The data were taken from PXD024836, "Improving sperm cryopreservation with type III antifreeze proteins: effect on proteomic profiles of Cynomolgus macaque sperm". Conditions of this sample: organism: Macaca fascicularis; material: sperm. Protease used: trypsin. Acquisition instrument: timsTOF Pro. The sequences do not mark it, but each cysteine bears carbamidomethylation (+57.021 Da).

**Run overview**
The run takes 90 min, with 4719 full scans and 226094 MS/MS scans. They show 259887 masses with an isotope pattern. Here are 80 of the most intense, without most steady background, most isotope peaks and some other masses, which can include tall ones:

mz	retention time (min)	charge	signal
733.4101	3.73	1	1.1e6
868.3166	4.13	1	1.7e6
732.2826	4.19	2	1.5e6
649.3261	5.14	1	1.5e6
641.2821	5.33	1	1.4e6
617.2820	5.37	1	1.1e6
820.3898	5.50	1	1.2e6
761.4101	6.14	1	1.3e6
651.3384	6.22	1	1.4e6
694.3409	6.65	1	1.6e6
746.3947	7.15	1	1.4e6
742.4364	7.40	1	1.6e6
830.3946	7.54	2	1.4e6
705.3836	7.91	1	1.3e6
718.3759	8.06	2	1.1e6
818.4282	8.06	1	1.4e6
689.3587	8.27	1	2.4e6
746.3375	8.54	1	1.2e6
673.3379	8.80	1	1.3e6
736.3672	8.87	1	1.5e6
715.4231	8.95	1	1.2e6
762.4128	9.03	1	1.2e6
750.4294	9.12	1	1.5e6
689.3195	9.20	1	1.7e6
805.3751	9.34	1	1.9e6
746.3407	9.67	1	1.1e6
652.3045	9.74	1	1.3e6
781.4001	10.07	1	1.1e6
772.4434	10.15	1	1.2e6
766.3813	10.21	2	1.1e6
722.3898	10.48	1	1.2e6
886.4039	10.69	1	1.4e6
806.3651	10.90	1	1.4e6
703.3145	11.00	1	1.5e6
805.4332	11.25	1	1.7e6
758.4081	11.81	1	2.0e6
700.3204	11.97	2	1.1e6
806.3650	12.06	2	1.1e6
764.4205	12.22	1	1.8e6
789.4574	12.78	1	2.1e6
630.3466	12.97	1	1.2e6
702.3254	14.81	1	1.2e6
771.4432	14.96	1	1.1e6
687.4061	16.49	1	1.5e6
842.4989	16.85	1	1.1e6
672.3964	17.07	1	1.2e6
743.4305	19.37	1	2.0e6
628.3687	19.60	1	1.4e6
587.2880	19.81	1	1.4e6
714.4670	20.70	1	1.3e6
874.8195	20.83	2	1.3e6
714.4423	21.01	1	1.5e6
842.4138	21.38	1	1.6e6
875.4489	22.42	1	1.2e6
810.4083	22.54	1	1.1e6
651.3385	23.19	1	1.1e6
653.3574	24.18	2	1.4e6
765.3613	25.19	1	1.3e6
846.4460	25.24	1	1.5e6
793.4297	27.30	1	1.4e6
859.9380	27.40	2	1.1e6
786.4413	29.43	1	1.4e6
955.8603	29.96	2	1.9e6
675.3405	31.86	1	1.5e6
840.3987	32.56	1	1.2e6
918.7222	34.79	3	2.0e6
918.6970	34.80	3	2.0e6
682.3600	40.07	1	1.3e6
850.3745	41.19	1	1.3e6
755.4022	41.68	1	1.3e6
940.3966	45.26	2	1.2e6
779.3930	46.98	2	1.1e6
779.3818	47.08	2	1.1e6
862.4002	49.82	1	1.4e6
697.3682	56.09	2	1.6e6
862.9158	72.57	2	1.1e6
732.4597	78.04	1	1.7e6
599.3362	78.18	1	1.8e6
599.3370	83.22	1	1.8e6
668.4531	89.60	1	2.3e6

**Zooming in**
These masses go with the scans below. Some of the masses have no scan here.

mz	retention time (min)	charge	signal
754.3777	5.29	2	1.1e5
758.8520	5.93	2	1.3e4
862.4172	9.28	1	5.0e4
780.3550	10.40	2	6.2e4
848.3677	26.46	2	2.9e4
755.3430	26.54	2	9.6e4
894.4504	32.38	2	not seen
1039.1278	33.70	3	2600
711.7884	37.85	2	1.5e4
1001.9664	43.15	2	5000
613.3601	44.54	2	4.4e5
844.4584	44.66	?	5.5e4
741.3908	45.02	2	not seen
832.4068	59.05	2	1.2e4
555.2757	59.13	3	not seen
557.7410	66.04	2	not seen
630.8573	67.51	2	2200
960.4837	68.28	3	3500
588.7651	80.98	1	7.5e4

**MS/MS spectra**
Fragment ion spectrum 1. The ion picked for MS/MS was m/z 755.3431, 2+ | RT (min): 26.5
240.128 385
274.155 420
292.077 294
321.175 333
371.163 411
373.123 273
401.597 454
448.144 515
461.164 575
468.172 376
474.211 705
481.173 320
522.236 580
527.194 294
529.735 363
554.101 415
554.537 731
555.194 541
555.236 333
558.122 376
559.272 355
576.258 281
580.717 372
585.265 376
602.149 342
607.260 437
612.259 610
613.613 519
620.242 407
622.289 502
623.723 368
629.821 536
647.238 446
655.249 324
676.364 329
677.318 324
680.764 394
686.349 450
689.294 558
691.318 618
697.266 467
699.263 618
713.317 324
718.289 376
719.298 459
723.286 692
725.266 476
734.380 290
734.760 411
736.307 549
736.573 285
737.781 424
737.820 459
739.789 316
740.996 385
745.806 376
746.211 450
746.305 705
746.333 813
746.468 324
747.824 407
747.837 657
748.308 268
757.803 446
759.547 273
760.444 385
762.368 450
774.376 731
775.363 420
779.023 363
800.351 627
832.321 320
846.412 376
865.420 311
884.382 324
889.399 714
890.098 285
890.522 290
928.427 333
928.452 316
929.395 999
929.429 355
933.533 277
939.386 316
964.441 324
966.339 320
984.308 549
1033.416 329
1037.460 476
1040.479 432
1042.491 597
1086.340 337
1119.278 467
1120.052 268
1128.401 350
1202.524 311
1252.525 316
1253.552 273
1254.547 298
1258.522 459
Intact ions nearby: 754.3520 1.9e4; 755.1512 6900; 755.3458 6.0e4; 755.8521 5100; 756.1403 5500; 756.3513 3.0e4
Ions assigned: 677.32 = y6, 774.38 = y7 +P, 889.40 = y8 +D, 576.26 = y10++ +N[Deamidated]F, 1252.53 = y11 +T, 474.21 = b4, 736.31 = b6 +FD, 240.13 = b2-H2O, 718.29 = b6-H2O, 719.30 = b6-NH3, 1258.52 = b11-H2O, 746.33 = precursor-H2O++
Leading candidate: EKTN[Deamidated]FDPAEWGSK - 40%

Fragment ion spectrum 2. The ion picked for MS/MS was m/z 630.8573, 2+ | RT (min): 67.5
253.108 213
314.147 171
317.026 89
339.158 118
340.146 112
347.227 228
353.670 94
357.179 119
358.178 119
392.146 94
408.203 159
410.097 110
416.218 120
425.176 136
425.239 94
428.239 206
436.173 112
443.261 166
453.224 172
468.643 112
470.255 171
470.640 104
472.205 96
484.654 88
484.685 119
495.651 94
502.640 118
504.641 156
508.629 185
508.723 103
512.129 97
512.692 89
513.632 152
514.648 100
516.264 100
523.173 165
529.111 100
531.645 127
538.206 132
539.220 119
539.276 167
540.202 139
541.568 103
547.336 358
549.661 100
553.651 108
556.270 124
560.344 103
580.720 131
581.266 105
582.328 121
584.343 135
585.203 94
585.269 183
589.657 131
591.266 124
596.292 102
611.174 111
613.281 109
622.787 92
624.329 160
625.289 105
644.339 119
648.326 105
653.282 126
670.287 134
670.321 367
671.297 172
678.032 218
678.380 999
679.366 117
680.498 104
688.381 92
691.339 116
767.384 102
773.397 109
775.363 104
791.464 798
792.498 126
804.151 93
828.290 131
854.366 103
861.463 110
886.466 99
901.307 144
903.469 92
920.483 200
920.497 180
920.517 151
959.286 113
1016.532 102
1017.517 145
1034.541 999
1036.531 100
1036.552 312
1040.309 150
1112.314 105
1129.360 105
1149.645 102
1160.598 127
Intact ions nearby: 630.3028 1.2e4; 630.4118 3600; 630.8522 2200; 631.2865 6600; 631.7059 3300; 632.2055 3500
Ions assigned: 347.23 = y3 +ISK, 547.34 = y5 +SI, 678.38 = y6 +M, 791.46 = y7 +I, 920.52 = y8 +E, 1034.54 = y9 +N, 470.26 = b4, 903.47 = y8-NH3, 1016.53 = y9-H2O, 1017.52 = y9-NH3, 453.22 = b4-NH3
Leading candidate: LINEIMSIISK - 99%

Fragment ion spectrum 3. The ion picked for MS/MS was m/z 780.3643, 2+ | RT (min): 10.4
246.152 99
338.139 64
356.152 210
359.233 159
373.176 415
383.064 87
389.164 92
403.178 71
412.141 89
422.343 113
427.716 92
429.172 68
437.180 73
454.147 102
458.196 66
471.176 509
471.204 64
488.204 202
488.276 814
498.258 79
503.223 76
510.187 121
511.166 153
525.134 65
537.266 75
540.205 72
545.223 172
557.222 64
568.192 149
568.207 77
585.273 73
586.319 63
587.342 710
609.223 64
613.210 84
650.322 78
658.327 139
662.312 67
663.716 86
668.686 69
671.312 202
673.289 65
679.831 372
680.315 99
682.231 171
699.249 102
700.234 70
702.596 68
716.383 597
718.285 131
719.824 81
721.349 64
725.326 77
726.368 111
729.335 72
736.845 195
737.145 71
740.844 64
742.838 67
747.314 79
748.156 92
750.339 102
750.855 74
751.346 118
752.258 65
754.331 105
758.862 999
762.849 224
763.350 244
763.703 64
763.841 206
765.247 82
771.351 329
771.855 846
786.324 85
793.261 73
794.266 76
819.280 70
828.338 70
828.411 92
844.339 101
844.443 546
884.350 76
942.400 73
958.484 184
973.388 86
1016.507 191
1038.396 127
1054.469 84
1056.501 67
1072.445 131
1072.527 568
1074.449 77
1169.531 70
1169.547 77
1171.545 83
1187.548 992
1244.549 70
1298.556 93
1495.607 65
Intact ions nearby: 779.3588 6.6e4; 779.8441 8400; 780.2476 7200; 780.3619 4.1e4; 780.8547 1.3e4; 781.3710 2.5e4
Ions assigned: 246.15 = y2 +AR, 359.23 = y3 +I, 488.28 = y4 +E, 587.34 = y5 +V, 716.38 = y6 +E, 844.44 = y7 +Q, 958.48 = y8 +N, 1072.53 = y10 +GG, 1187.55 = y11 +D, 679.83 = y12++ +K[Carbamyl], 736.85 = y13++ +N, 373.18 = b3 +SNK[Carbamyl], 488.20 = b4 +D, 545.22 = b5 +G, 844.34 = b8 +GNQ, 973.39 = b9 +E, 1072.45 = b10 +V, 1169.55 = y11-H2O, 585.27 = y11-H2O++, 671.31 = y12-NH3++, 356.15 = b3-NH3, 471.18 = b4-NH3, 699.25 = b7-NH3, 771.35 = precursor-H2O++, 771.86 = precursor-NH3++, 458.20 = internal-NK[Carbamyl]DG
Leading candidate: SNK[Carbamyl]DGGNQEVEIAR - 65% / [Carbamyl]-SNKDGGNQEVEIAR - 25%
The fragments leave the site open.

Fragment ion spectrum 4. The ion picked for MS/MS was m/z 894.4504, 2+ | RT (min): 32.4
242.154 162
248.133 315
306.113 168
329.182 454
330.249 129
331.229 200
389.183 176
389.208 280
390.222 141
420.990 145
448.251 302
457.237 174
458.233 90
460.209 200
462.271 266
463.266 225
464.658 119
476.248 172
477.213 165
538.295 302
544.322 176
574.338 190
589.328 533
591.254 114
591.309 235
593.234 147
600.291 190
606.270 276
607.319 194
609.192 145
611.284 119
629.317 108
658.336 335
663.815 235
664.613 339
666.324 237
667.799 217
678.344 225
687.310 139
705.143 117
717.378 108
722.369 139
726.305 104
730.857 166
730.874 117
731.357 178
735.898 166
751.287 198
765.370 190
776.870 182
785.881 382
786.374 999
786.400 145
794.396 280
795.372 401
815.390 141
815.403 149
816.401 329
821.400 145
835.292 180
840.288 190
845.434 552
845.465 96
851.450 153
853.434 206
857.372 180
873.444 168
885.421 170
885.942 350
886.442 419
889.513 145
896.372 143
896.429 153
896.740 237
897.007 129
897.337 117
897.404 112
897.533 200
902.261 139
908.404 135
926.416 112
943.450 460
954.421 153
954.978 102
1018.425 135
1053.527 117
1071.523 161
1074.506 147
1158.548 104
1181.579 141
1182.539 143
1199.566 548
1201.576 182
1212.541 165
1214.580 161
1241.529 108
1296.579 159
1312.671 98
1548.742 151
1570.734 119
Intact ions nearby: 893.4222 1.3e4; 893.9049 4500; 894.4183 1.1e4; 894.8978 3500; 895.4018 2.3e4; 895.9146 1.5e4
Ions assigned: 331.23 = y3 +LAK, 462.27 = y4 +M, 591.31 = y5 +E, 678.34 = y6 +S, 815.40 = y7 +H, 943.45 = y8 +Q, 1071.52 = y9 +Q, 1199.57 = y10 +Q, 600.29 = y10++, 1312.67 = y11 +L, 794.40 = y13++ +QF, 329.18 = b3 +SLQ, 476.25 = b4 +F, 589.33 = b5 +L, 717.38 = b6 +Q, 845.47 = b7 +Q, 663.82 = b11++, 1570.73 = b13 +ML, 785.88 = b13++, 821.40 = b14++ +A, 926.42 = y8-NH3, 1053.53 = y9-H2O, 1181.58 = y10-H2O, 1182.54 = y10-NH3, 458.23 = b4-H2O, 776.87 = b13-H2O++, 448.25 = a4, 885.94 = precursor-NH3++, 886.44 = precursor-NH3++ isotope
Leading candidate: SLQFLQQQHSEMLAK - 99%

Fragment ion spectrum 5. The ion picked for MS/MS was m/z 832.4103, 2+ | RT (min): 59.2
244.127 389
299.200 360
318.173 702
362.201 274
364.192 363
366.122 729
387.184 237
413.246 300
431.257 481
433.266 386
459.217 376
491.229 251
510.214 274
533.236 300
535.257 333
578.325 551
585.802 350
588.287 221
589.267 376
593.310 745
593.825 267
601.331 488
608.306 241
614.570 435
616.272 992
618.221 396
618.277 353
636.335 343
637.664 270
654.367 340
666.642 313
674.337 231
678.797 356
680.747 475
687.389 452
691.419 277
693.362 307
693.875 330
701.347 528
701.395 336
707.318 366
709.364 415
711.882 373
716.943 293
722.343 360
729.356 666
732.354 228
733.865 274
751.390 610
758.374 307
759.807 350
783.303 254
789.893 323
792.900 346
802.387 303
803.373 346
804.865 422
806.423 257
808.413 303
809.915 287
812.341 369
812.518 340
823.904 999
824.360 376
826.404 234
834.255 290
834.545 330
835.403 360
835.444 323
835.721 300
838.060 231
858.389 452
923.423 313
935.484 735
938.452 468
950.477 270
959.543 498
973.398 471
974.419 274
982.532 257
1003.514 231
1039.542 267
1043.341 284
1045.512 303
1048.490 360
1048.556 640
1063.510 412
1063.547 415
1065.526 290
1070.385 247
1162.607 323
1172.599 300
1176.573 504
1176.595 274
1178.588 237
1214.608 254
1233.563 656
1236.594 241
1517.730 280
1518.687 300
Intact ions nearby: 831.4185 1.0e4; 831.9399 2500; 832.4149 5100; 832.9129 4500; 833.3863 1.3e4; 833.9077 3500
Ions assigned: 318.17 = y3 +GNK, 431.26 = y4 +I, 578.33 = y5 +F, 691.42 = y6 +L, 806.42 = y7 +D, 935.48 = y8 +E, 1048.56 = y9 +L, 593.31 = y10++ +H, 693.36 = y12++ +SL, 366.12 = b3 +YDS, 616.27 = b5 +LH, 729.36 = b6 +L, 858.39 = b7 +E, 973.40 = b8 +D, 1233.56 = b10 +LF, 1517.73 = b13 +IGN, 244.13 = y2-NH3, 413.25 = y4-H2O, 823.90 = precursor-NH3++
Leading candidate: YDSLHLEDLFIGNK - 99%

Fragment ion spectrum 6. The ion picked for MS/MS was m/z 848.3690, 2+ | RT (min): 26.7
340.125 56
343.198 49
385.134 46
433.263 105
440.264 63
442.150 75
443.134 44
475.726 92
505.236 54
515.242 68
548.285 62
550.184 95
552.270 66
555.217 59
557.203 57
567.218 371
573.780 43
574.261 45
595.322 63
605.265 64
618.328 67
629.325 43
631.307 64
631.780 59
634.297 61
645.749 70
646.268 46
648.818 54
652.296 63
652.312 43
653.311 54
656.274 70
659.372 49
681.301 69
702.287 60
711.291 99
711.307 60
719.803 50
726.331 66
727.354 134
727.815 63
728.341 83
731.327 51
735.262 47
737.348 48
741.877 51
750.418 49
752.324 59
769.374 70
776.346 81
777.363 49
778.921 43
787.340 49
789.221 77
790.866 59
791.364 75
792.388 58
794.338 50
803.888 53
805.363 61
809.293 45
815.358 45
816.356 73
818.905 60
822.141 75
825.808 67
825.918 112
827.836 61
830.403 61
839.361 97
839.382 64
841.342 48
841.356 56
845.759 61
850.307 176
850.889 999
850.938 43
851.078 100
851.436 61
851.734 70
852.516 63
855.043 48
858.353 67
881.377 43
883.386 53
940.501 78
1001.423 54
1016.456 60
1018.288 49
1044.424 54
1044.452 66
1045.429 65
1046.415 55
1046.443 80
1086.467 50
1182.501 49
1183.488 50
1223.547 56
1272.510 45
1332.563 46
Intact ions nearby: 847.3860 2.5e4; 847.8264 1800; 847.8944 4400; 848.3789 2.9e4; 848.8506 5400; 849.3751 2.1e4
Ions assigned: 567.22 = y4, 794.34 = y6 +NL, 881.38 = y7 +S, 1044.45 = y8 +Y, 719.80 = y11++ +QEH, 776.35 = y12++ +L, 515.24 = b5, 652.31 = b6 +H, 815.36 = b7 +Y, 1016.46 = b9 +SN, 711.29 = y11-NH3++, 634.30 = b6-H2O, 1272.51 = b11-NH3, 702.29 = b12-NH3++, 839.38 = precursor-H2O++
Leading candidate: SGLQEHYSNLCMEK - 50% / SGIQEHYSNLCMEK - 50%
I/L variants: identical fragment masses.

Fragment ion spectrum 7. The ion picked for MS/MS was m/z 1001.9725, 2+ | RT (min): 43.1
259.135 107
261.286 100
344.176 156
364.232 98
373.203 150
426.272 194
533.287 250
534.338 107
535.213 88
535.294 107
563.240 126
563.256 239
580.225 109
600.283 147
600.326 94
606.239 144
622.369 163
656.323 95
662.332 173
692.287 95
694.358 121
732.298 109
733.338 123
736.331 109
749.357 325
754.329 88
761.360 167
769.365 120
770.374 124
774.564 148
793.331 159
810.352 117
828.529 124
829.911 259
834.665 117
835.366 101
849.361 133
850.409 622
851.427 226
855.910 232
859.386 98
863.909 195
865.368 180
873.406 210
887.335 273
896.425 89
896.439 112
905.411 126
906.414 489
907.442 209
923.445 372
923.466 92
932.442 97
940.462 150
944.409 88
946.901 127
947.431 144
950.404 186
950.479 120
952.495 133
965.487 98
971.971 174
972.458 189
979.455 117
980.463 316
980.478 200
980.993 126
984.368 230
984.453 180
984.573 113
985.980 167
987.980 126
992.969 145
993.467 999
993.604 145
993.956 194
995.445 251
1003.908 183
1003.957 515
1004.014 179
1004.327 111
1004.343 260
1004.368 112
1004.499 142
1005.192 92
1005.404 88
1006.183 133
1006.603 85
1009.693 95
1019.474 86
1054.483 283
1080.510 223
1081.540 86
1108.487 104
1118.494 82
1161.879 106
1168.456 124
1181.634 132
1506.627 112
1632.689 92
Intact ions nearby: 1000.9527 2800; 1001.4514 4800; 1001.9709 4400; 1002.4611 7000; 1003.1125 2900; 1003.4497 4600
Ions assigned: 533.29 = y5, 662.33 = y6 +E, 749.36 = y7 +S, 850.41 = y8 +T, 1080.51 = y10 +MV, 259.14 = b2 +K[Carbamyl]S, 810.35 = b7, 923.45 = b8 +L, 1054.48 = b9 +M, 932.44 = y9-NH3, 863.91 = y16-H2O++, 563.24 = b5-NH3, 692.29 = b6-NH3, 793.33 = b7-NH3, 905.41 = b8-H2O, 906.41 = b8-NH3, 992.97 = precursor-H2O++, 993.47 = precursor-NH3++, 344.18 = internal-ETL
Leading candidate: K[Carbamyl]STGYETLMVTSEDGITK - 25% / [Carbamyl]-KSTGYETLMVTSEDGITK - 10%
The fragments leave the site open.

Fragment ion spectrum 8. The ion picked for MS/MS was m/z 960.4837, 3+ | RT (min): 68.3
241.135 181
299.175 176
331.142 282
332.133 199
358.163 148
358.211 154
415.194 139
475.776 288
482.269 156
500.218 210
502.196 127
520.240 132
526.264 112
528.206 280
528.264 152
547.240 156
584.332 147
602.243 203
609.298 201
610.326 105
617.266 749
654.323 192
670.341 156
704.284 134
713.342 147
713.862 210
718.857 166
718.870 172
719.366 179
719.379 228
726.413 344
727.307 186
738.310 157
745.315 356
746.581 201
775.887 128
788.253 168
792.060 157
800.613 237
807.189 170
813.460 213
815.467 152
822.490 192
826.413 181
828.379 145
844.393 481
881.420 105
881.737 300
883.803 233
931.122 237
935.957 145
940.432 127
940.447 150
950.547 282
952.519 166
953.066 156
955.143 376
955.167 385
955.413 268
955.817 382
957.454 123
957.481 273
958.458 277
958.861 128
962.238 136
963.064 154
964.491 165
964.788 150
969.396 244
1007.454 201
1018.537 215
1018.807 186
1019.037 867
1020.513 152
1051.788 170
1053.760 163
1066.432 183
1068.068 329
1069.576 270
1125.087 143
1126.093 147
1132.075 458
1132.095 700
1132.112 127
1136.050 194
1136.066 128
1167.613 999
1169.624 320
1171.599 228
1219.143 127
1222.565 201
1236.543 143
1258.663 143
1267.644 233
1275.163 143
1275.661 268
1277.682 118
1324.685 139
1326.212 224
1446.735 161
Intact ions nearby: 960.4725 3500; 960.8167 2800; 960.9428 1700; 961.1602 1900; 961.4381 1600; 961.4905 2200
Ions assigned: 822.49 = y8, 950.55 = y9 +Q, 475.78 = y9++, 670.34 = y12++ +CTQ, 718.87 = y13++ +P, 1018.54 = y18++, 1068.07 = y19++ +V, 1132.11 = y20++ +Q, 1167.61 = y21++ +A, 1275.16 = y23++ +NT, 331.14 = b3 +ACV, 617.27 = b6 +NTA, 745.32 = b7 +Q, 844.39 = b8 +V, 957.48 = b9 +L, 727.31 = b7-H2O, 940.45 = b9-NH3, 358.21 = internal-LPF, 415.19 = internal-NTAQ, 500.22 = internal-LEPC, 719.37 = y13++ isotope, 1275.66 = y23++ isotope
Leading candidate: ACVNTAQVLPFLEPCTQQVLGAHIGR - 90%

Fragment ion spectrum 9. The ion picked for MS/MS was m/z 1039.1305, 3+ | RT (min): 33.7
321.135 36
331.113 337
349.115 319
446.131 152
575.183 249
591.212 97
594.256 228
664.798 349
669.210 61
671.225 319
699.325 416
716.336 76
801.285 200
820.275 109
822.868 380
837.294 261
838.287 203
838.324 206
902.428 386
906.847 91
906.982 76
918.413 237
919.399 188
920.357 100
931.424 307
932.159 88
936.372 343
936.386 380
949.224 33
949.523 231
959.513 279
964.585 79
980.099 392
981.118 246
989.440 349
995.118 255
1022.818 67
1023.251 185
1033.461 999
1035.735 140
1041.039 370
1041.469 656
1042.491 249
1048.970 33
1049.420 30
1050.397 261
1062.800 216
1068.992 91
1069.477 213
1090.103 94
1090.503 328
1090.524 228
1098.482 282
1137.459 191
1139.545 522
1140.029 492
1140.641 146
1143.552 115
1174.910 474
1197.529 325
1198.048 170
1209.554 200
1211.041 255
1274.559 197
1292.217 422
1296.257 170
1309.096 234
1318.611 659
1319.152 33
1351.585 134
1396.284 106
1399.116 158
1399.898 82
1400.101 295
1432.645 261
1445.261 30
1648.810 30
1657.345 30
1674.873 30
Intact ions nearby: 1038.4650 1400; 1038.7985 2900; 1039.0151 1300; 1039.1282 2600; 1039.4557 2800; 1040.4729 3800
Ions assigned: nothing assigned
Leading candidate: unidentified

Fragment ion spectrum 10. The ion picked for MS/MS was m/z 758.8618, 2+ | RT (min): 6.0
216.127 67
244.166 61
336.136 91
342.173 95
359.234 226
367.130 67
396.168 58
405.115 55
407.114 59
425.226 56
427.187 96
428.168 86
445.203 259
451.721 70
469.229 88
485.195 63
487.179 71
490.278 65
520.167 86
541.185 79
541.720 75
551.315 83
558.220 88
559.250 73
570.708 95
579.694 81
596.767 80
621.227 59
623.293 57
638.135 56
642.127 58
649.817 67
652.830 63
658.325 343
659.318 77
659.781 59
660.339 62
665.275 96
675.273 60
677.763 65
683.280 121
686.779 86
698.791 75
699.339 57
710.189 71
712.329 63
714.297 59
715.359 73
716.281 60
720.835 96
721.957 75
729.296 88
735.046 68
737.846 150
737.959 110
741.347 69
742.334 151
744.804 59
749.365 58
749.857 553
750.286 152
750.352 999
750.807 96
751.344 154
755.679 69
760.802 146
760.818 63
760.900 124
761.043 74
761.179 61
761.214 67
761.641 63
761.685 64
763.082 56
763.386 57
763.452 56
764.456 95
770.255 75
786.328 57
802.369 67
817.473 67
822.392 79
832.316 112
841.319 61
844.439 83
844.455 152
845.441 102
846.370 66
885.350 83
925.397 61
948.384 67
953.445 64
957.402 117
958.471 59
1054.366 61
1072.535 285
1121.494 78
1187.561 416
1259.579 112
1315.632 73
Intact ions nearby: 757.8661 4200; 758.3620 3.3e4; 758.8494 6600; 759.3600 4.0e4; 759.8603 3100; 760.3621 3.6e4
Ions assigned: 359.23 = y3 +IAR, 844.46 = y7, 1072.54 = y10 +GGN, 1187.56 = y11 +D, 658.33 = y12++ +K, 715.36 = y13++ +N, 445.20 = b4, 559.25 = b6 +GG, 649.82 = y12-NH3++, 427.19 = b4-H2O, 485.20 = b5-NH3, 749.86 = precursor-H2O++, 750.35 = precursor-NH3++
Leading candidate: SNKDGGNQEVEIAR - 99%

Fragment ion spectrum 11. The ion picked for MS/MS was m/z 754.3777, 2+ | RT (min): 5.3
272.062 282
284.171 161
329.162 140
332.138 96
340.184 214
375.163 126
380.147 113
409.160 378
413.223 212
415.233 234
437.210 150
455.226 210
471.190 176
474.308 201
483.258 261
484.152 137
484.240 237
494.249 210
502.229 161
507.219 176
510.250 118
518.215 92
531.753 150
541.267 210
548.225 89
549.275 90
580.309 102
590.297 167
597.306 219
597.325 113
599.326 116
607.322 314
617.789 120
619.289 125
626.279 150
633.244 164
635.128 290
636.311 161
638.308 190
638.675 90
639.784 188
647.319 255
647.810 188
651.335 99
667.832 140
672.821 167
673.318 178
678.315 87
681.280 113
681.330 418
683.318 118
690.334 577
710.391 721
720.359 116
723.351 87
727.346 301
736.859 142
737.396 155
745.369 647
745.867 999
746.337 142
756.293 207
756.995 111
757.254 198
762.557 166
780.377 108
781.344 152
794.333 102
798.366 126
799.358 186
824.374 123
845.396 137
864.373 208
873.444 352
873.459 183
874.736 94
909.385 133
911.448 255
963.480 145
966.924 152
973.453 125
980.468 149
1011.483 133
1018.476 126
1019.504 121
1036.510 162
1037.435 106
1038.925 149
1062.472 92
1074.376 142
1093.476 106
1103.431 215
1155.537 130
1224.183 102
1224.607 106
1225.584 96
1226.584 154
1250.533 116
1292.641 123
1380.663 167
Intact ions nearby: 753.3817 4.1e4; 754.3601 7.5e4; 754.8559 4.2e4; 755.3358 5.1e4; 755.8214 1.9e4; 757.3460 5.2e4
Ions assigned: 284.17 = y2 +HK, 483.26 = y4 +AQ, 597.31 = y5 +N, 710.39 = y6 +L, 873.46 = y7 +Y, 1036.51 = y8 +Y, 1292.64 = y10 +QQ, 690.33 = y11++ +S, 798.37 = b6, 911.45 = b7 +L, 1224.61 = b10 +NAQ, 681.33 = b11++ +H, 1019.50 = y8-NH3, 510.25 = y8-NH3++, 638.31 = y10-NH3++, 455.23 = b4-NH3, 780.38 = b6-H2O, 781.34 = b6-NH3, 672.82 = b11-NH3++, 745.37 = precursor-H2O++, 745.87 = precursor-NH3++, 507.22 = internal-SQQY, 673.32 = b11-NH3++ isotope
Leading candidate: KSQQYYLNAQHK - 99%

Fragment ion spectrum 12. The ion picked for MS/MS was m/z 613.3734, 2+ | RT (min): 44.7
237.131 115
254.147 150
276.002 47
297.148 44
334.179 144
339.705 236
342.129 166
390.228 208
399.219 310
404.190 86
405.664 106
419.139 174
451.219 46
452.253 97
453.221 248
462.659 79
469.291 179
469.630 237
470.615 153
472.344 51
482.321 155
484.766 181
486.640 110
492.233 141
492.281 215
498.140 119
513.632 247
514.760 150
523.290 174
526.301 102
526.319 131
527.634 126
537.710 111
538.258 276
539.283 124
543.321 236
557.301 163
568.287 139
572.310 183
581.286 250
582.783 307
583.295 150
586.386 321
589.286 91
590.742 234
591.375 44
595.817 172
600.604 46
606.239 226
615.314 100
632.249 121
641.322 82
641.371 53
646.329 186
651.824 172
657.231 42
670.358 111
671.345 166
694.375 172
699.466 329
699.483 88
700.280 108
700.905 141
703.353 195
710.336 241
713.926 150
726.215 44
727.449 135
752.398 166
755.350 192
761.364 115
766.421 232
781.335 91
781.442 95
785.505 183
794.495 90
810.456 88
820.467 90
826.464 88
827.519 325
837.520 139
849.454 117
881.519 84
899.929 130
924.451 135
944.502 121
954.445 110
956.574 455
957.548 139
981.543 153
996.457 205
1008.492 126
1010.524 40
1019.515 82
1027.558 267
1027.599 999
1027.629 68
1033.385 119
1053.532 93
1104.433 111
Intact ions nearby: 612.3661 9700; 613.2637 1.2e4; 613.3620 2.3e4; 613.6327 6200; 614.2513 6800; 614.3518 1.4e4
Ions assigned: 472.34 = y4, 586.39 = y5 +N, 699.48 = y6 +L, 827.52 = y7 +Q, 956.57 = y8 +E, 1027.63 = y9 +A, 399.22 = b4
Leading candidate: VVAEQLNLLVK - 90%

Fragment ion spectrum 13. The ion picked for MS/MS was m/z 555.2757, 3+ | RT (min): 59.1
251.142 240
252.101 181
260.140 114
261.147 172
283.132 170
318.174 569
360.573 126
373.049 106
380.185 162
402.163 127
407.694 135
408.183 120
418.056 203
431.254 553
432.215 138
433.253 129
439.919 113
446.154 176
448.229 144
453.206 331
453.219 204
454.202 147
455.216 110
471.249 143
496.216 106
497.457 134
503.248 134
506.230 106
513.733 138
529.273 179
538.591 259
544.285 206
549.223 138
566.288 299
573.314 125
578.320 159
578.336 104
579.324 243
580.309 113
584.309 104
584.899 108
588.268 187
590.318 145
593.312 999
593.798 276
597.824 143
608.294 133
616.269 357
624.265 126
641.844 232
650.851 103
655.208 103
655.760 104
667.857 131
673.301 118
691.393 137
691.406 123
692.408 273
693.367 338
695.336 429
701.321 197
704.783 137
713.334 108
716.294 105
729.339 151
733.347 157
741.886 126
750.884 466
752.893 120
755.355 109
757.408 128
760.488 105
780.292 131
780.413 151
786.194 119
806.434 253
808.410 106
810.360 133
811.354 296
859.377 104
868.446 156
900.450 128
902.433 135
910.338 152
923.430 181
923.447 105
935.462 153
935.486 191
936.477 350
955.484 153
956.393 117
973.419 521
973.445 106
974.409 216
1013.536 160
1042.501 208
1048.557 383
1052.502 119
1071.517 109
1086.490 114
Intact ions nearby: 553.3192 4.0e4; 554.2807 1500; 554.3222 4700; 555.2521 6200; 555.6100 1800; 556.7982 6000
Same neutral mass as scan 5, at another charge and at about the same time. Shared peaks include that scan's y4, y5, y6, y7, y8, y9, y10++ and y12++.
Ions assigned: 318.17 = y3 +GNK, 431.25 = y4 +I, 578.32 = y5 +F, 691.41 = y6 +L, 806.43 = y7 +D, 935.49 = y8 +E, 1048.56 = y9 +L, 593.31 = y10++ +H, 693.37 = y12++ +SL, 750.88 = y13++ +D, 616.27 = b5, 729.34 = b6 +L, 973.42 = b8 +ED, 1086.49 = b9 +L, 584.31 = y10-H2O++, 741.89 = y13-H2O++, 453.21 = internal-DSLH
Leading candidate: YDSLHLEDLFIGNK - 99%

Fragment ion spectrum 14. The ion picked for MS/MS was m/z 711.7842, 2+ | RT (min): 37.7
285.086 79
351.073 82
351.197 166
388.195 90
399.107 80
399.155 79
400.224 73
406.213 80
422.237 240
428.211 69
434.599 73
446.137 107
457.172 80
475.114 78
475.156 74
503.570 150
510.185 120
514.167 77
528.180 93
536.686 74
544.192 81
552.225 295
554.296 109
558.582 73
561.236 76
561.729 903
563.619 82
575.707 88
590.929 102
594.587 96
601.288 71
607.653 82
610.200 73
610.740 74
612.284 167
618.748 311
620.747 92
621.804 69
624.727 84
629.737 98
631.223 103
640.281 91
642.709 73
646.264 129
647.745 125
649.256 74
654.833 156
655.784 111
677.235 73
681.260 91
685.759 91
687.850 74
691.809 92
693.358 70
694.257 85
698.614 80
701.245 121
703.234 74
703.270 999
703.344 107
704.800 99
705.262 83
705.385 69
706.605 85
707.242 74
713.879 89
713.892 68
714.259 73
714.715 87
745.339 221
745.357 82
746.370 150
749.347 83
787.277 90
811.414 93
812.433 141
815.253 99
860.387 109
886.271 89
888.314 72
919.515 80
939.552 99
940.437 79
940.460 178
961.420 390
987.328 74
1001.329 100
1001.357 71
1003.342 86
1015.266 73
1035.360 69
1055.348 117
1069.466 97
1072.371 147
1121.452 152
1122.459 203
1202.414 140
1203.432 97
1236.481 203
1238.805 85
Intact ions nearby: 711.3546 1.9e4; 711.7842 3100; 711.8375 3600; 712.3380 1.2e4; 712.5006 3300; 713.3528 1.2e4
Ions assigned: 351.20 = y3 +FGK, 422.24 = y4 +A, 745.36 = y7 +HGE, 860.39 = y8 +D, 961.42 = y9 +T, 1121.45 = y10 +C, 561.24 = y10++, 1236.48 = y11 +D, 618.75 = y11++, 1001.33 = b8, 1072.37 = b9 +A, 536.69 = b9++, 552.23 = y10-H2O++, 629.74 = b11-H2O++, 703.27 = precursor-NH3++, 514.17 = internal-CTDH, 1122.46 = y10 isotope
Leading candidate: WDCTDHGEAFGK - 99%

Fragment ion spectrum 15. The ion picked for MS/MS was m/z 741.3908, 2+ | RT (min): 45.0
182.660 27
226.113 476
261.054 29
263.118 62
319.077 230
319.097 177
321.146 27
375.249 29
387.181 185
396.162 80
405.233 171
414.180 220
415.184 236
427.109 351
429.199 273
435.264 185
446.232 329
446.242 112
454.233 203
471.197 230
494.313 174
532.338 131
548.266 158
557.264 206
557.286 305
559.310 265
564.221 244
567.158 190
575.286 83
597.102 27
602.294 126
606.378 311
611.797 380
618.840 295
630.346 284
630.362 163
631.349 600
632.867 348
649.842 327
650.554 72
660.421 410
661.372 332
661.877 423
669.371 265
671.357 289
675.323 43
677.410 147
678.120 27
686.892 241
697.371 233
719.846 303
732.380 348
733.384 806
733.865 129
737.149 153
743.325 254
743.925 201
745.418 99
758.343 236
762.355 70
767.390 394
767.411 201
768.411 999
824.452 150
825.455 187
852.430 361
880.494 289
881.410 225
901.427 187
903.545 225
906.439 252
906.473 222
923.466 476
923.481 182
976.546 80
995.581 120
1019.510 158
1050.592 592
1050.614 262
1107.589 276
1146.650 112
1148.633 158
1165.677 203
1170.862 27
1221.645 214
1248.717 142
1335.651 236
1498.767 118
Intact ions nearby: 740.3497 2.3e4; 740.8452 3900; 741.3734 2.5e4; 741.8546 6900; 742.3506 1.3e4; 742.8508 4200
Ions assigned: 446.23 = y4, 559.31 = y5 +I, 630.36 = y6 +A, 767.41 = y7 +H, 880.49 = y8 +I, 1050.61 = y10 +GL, 632.87 = y12++ +TI, 661.37 = y13++ +G, 602.29 = b6, 852.43 = b8 +IH, 923.48 = b9 +A, 1107.59 = b11 +IA, 1221.65 = b12 +N, 1335.65 = b13 +N, 429.20 = y4-NH3, 976.55 = y9-NH3, 1146.65 = y11-NH3, 414.18 = b4-H2O, 471.20 = b5-H2O, 697.37 = b7-H2O, 732.38 = precursor-H2O++, 661.88 = y13++ isotope
Leading candidate: CGTIGLIHAIANNK - 99%

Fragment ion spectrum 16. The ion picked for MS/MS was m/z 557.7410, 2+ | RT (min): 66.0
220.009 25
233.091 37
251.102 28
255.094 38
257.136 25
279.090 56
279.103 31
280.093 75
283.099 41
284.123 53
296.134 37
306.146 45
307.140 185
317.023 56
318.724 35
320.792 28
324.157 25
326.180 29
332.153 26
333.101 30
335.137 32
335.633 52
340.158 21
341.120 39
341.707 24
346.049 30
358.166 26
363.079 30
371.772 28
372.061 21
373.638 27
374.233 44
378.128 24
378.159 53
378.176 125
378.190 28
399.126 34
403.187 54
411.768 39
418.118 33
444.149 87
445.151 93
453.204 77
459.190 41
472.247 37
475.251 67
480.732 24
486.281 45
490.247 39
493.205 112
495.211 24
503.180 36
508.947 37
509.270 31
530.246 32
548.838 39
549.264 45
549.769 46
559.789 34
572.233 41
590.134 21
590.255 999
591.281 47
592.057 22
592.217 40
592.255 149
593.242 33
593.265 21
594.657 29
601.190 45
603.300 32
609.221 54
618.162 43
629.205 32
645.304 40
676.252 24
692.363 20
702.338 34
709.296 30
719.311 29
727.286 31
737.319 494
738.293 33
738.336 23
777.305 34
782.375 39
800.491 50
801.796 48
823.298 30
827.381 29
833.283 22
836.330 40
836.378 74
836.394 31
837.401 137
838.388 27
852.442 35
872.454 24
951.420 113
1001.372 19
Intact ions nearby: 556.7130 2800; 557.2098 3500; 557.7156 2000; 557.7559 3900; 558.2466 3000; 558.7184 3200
Ions assigned: 307.14 = y2 +CK, 378.18 = y3 +A, 493.21 = y4 +D, 590.26 = y5 +P, 836.39 = y7 +VF, 951.42 = y8 +D, 378.16 = b3 +YDV, 737.32 = b6 +FPD, 719.31 = b6-H2O, 251.10 = a2, 284.12 = internal-PDA, 444.15 = internal-PDAC
Leading candidate: YDVFPDACK - 99%

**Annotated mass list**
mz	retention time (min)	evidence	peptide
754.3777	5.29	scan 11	KSQQYYLNAQHK
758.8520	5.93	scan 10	SNKDGGNQEVEIAR
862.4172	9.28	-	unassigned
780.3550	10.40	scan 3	SNK[Carbamyl]DGGNQEVEIAR (site uncertain)
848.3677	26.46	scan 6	SGLQEHYSNLCMEK (I or L uncertain)
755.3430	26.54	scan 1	EKTN[Deamidated]FDPAEWGSK (only a guess)
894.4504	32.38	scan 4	SLQFLQQQHSEMLAK
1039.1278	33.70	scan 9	unassigned
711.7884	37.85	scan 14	WDCTDHGEAFGK
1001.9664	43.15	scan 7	K[Carbamyl]STGYETLMVTSEDGITK (only a guess)
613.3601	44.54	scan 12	VVAEQLNLLVK
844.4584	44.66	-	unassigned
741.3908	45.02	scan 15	CGTIGLIHAIANNK
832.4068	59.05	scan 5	YDSLHLEDLFIGNK
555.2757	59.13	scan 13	YDSLHLEDLFIGNK
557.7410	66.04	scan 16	YDVFPDACK
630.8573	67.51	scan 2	LINEIMSIISK
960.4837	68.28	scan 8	ACVNTAQVLPFLEPCTQQVLGAHIGR
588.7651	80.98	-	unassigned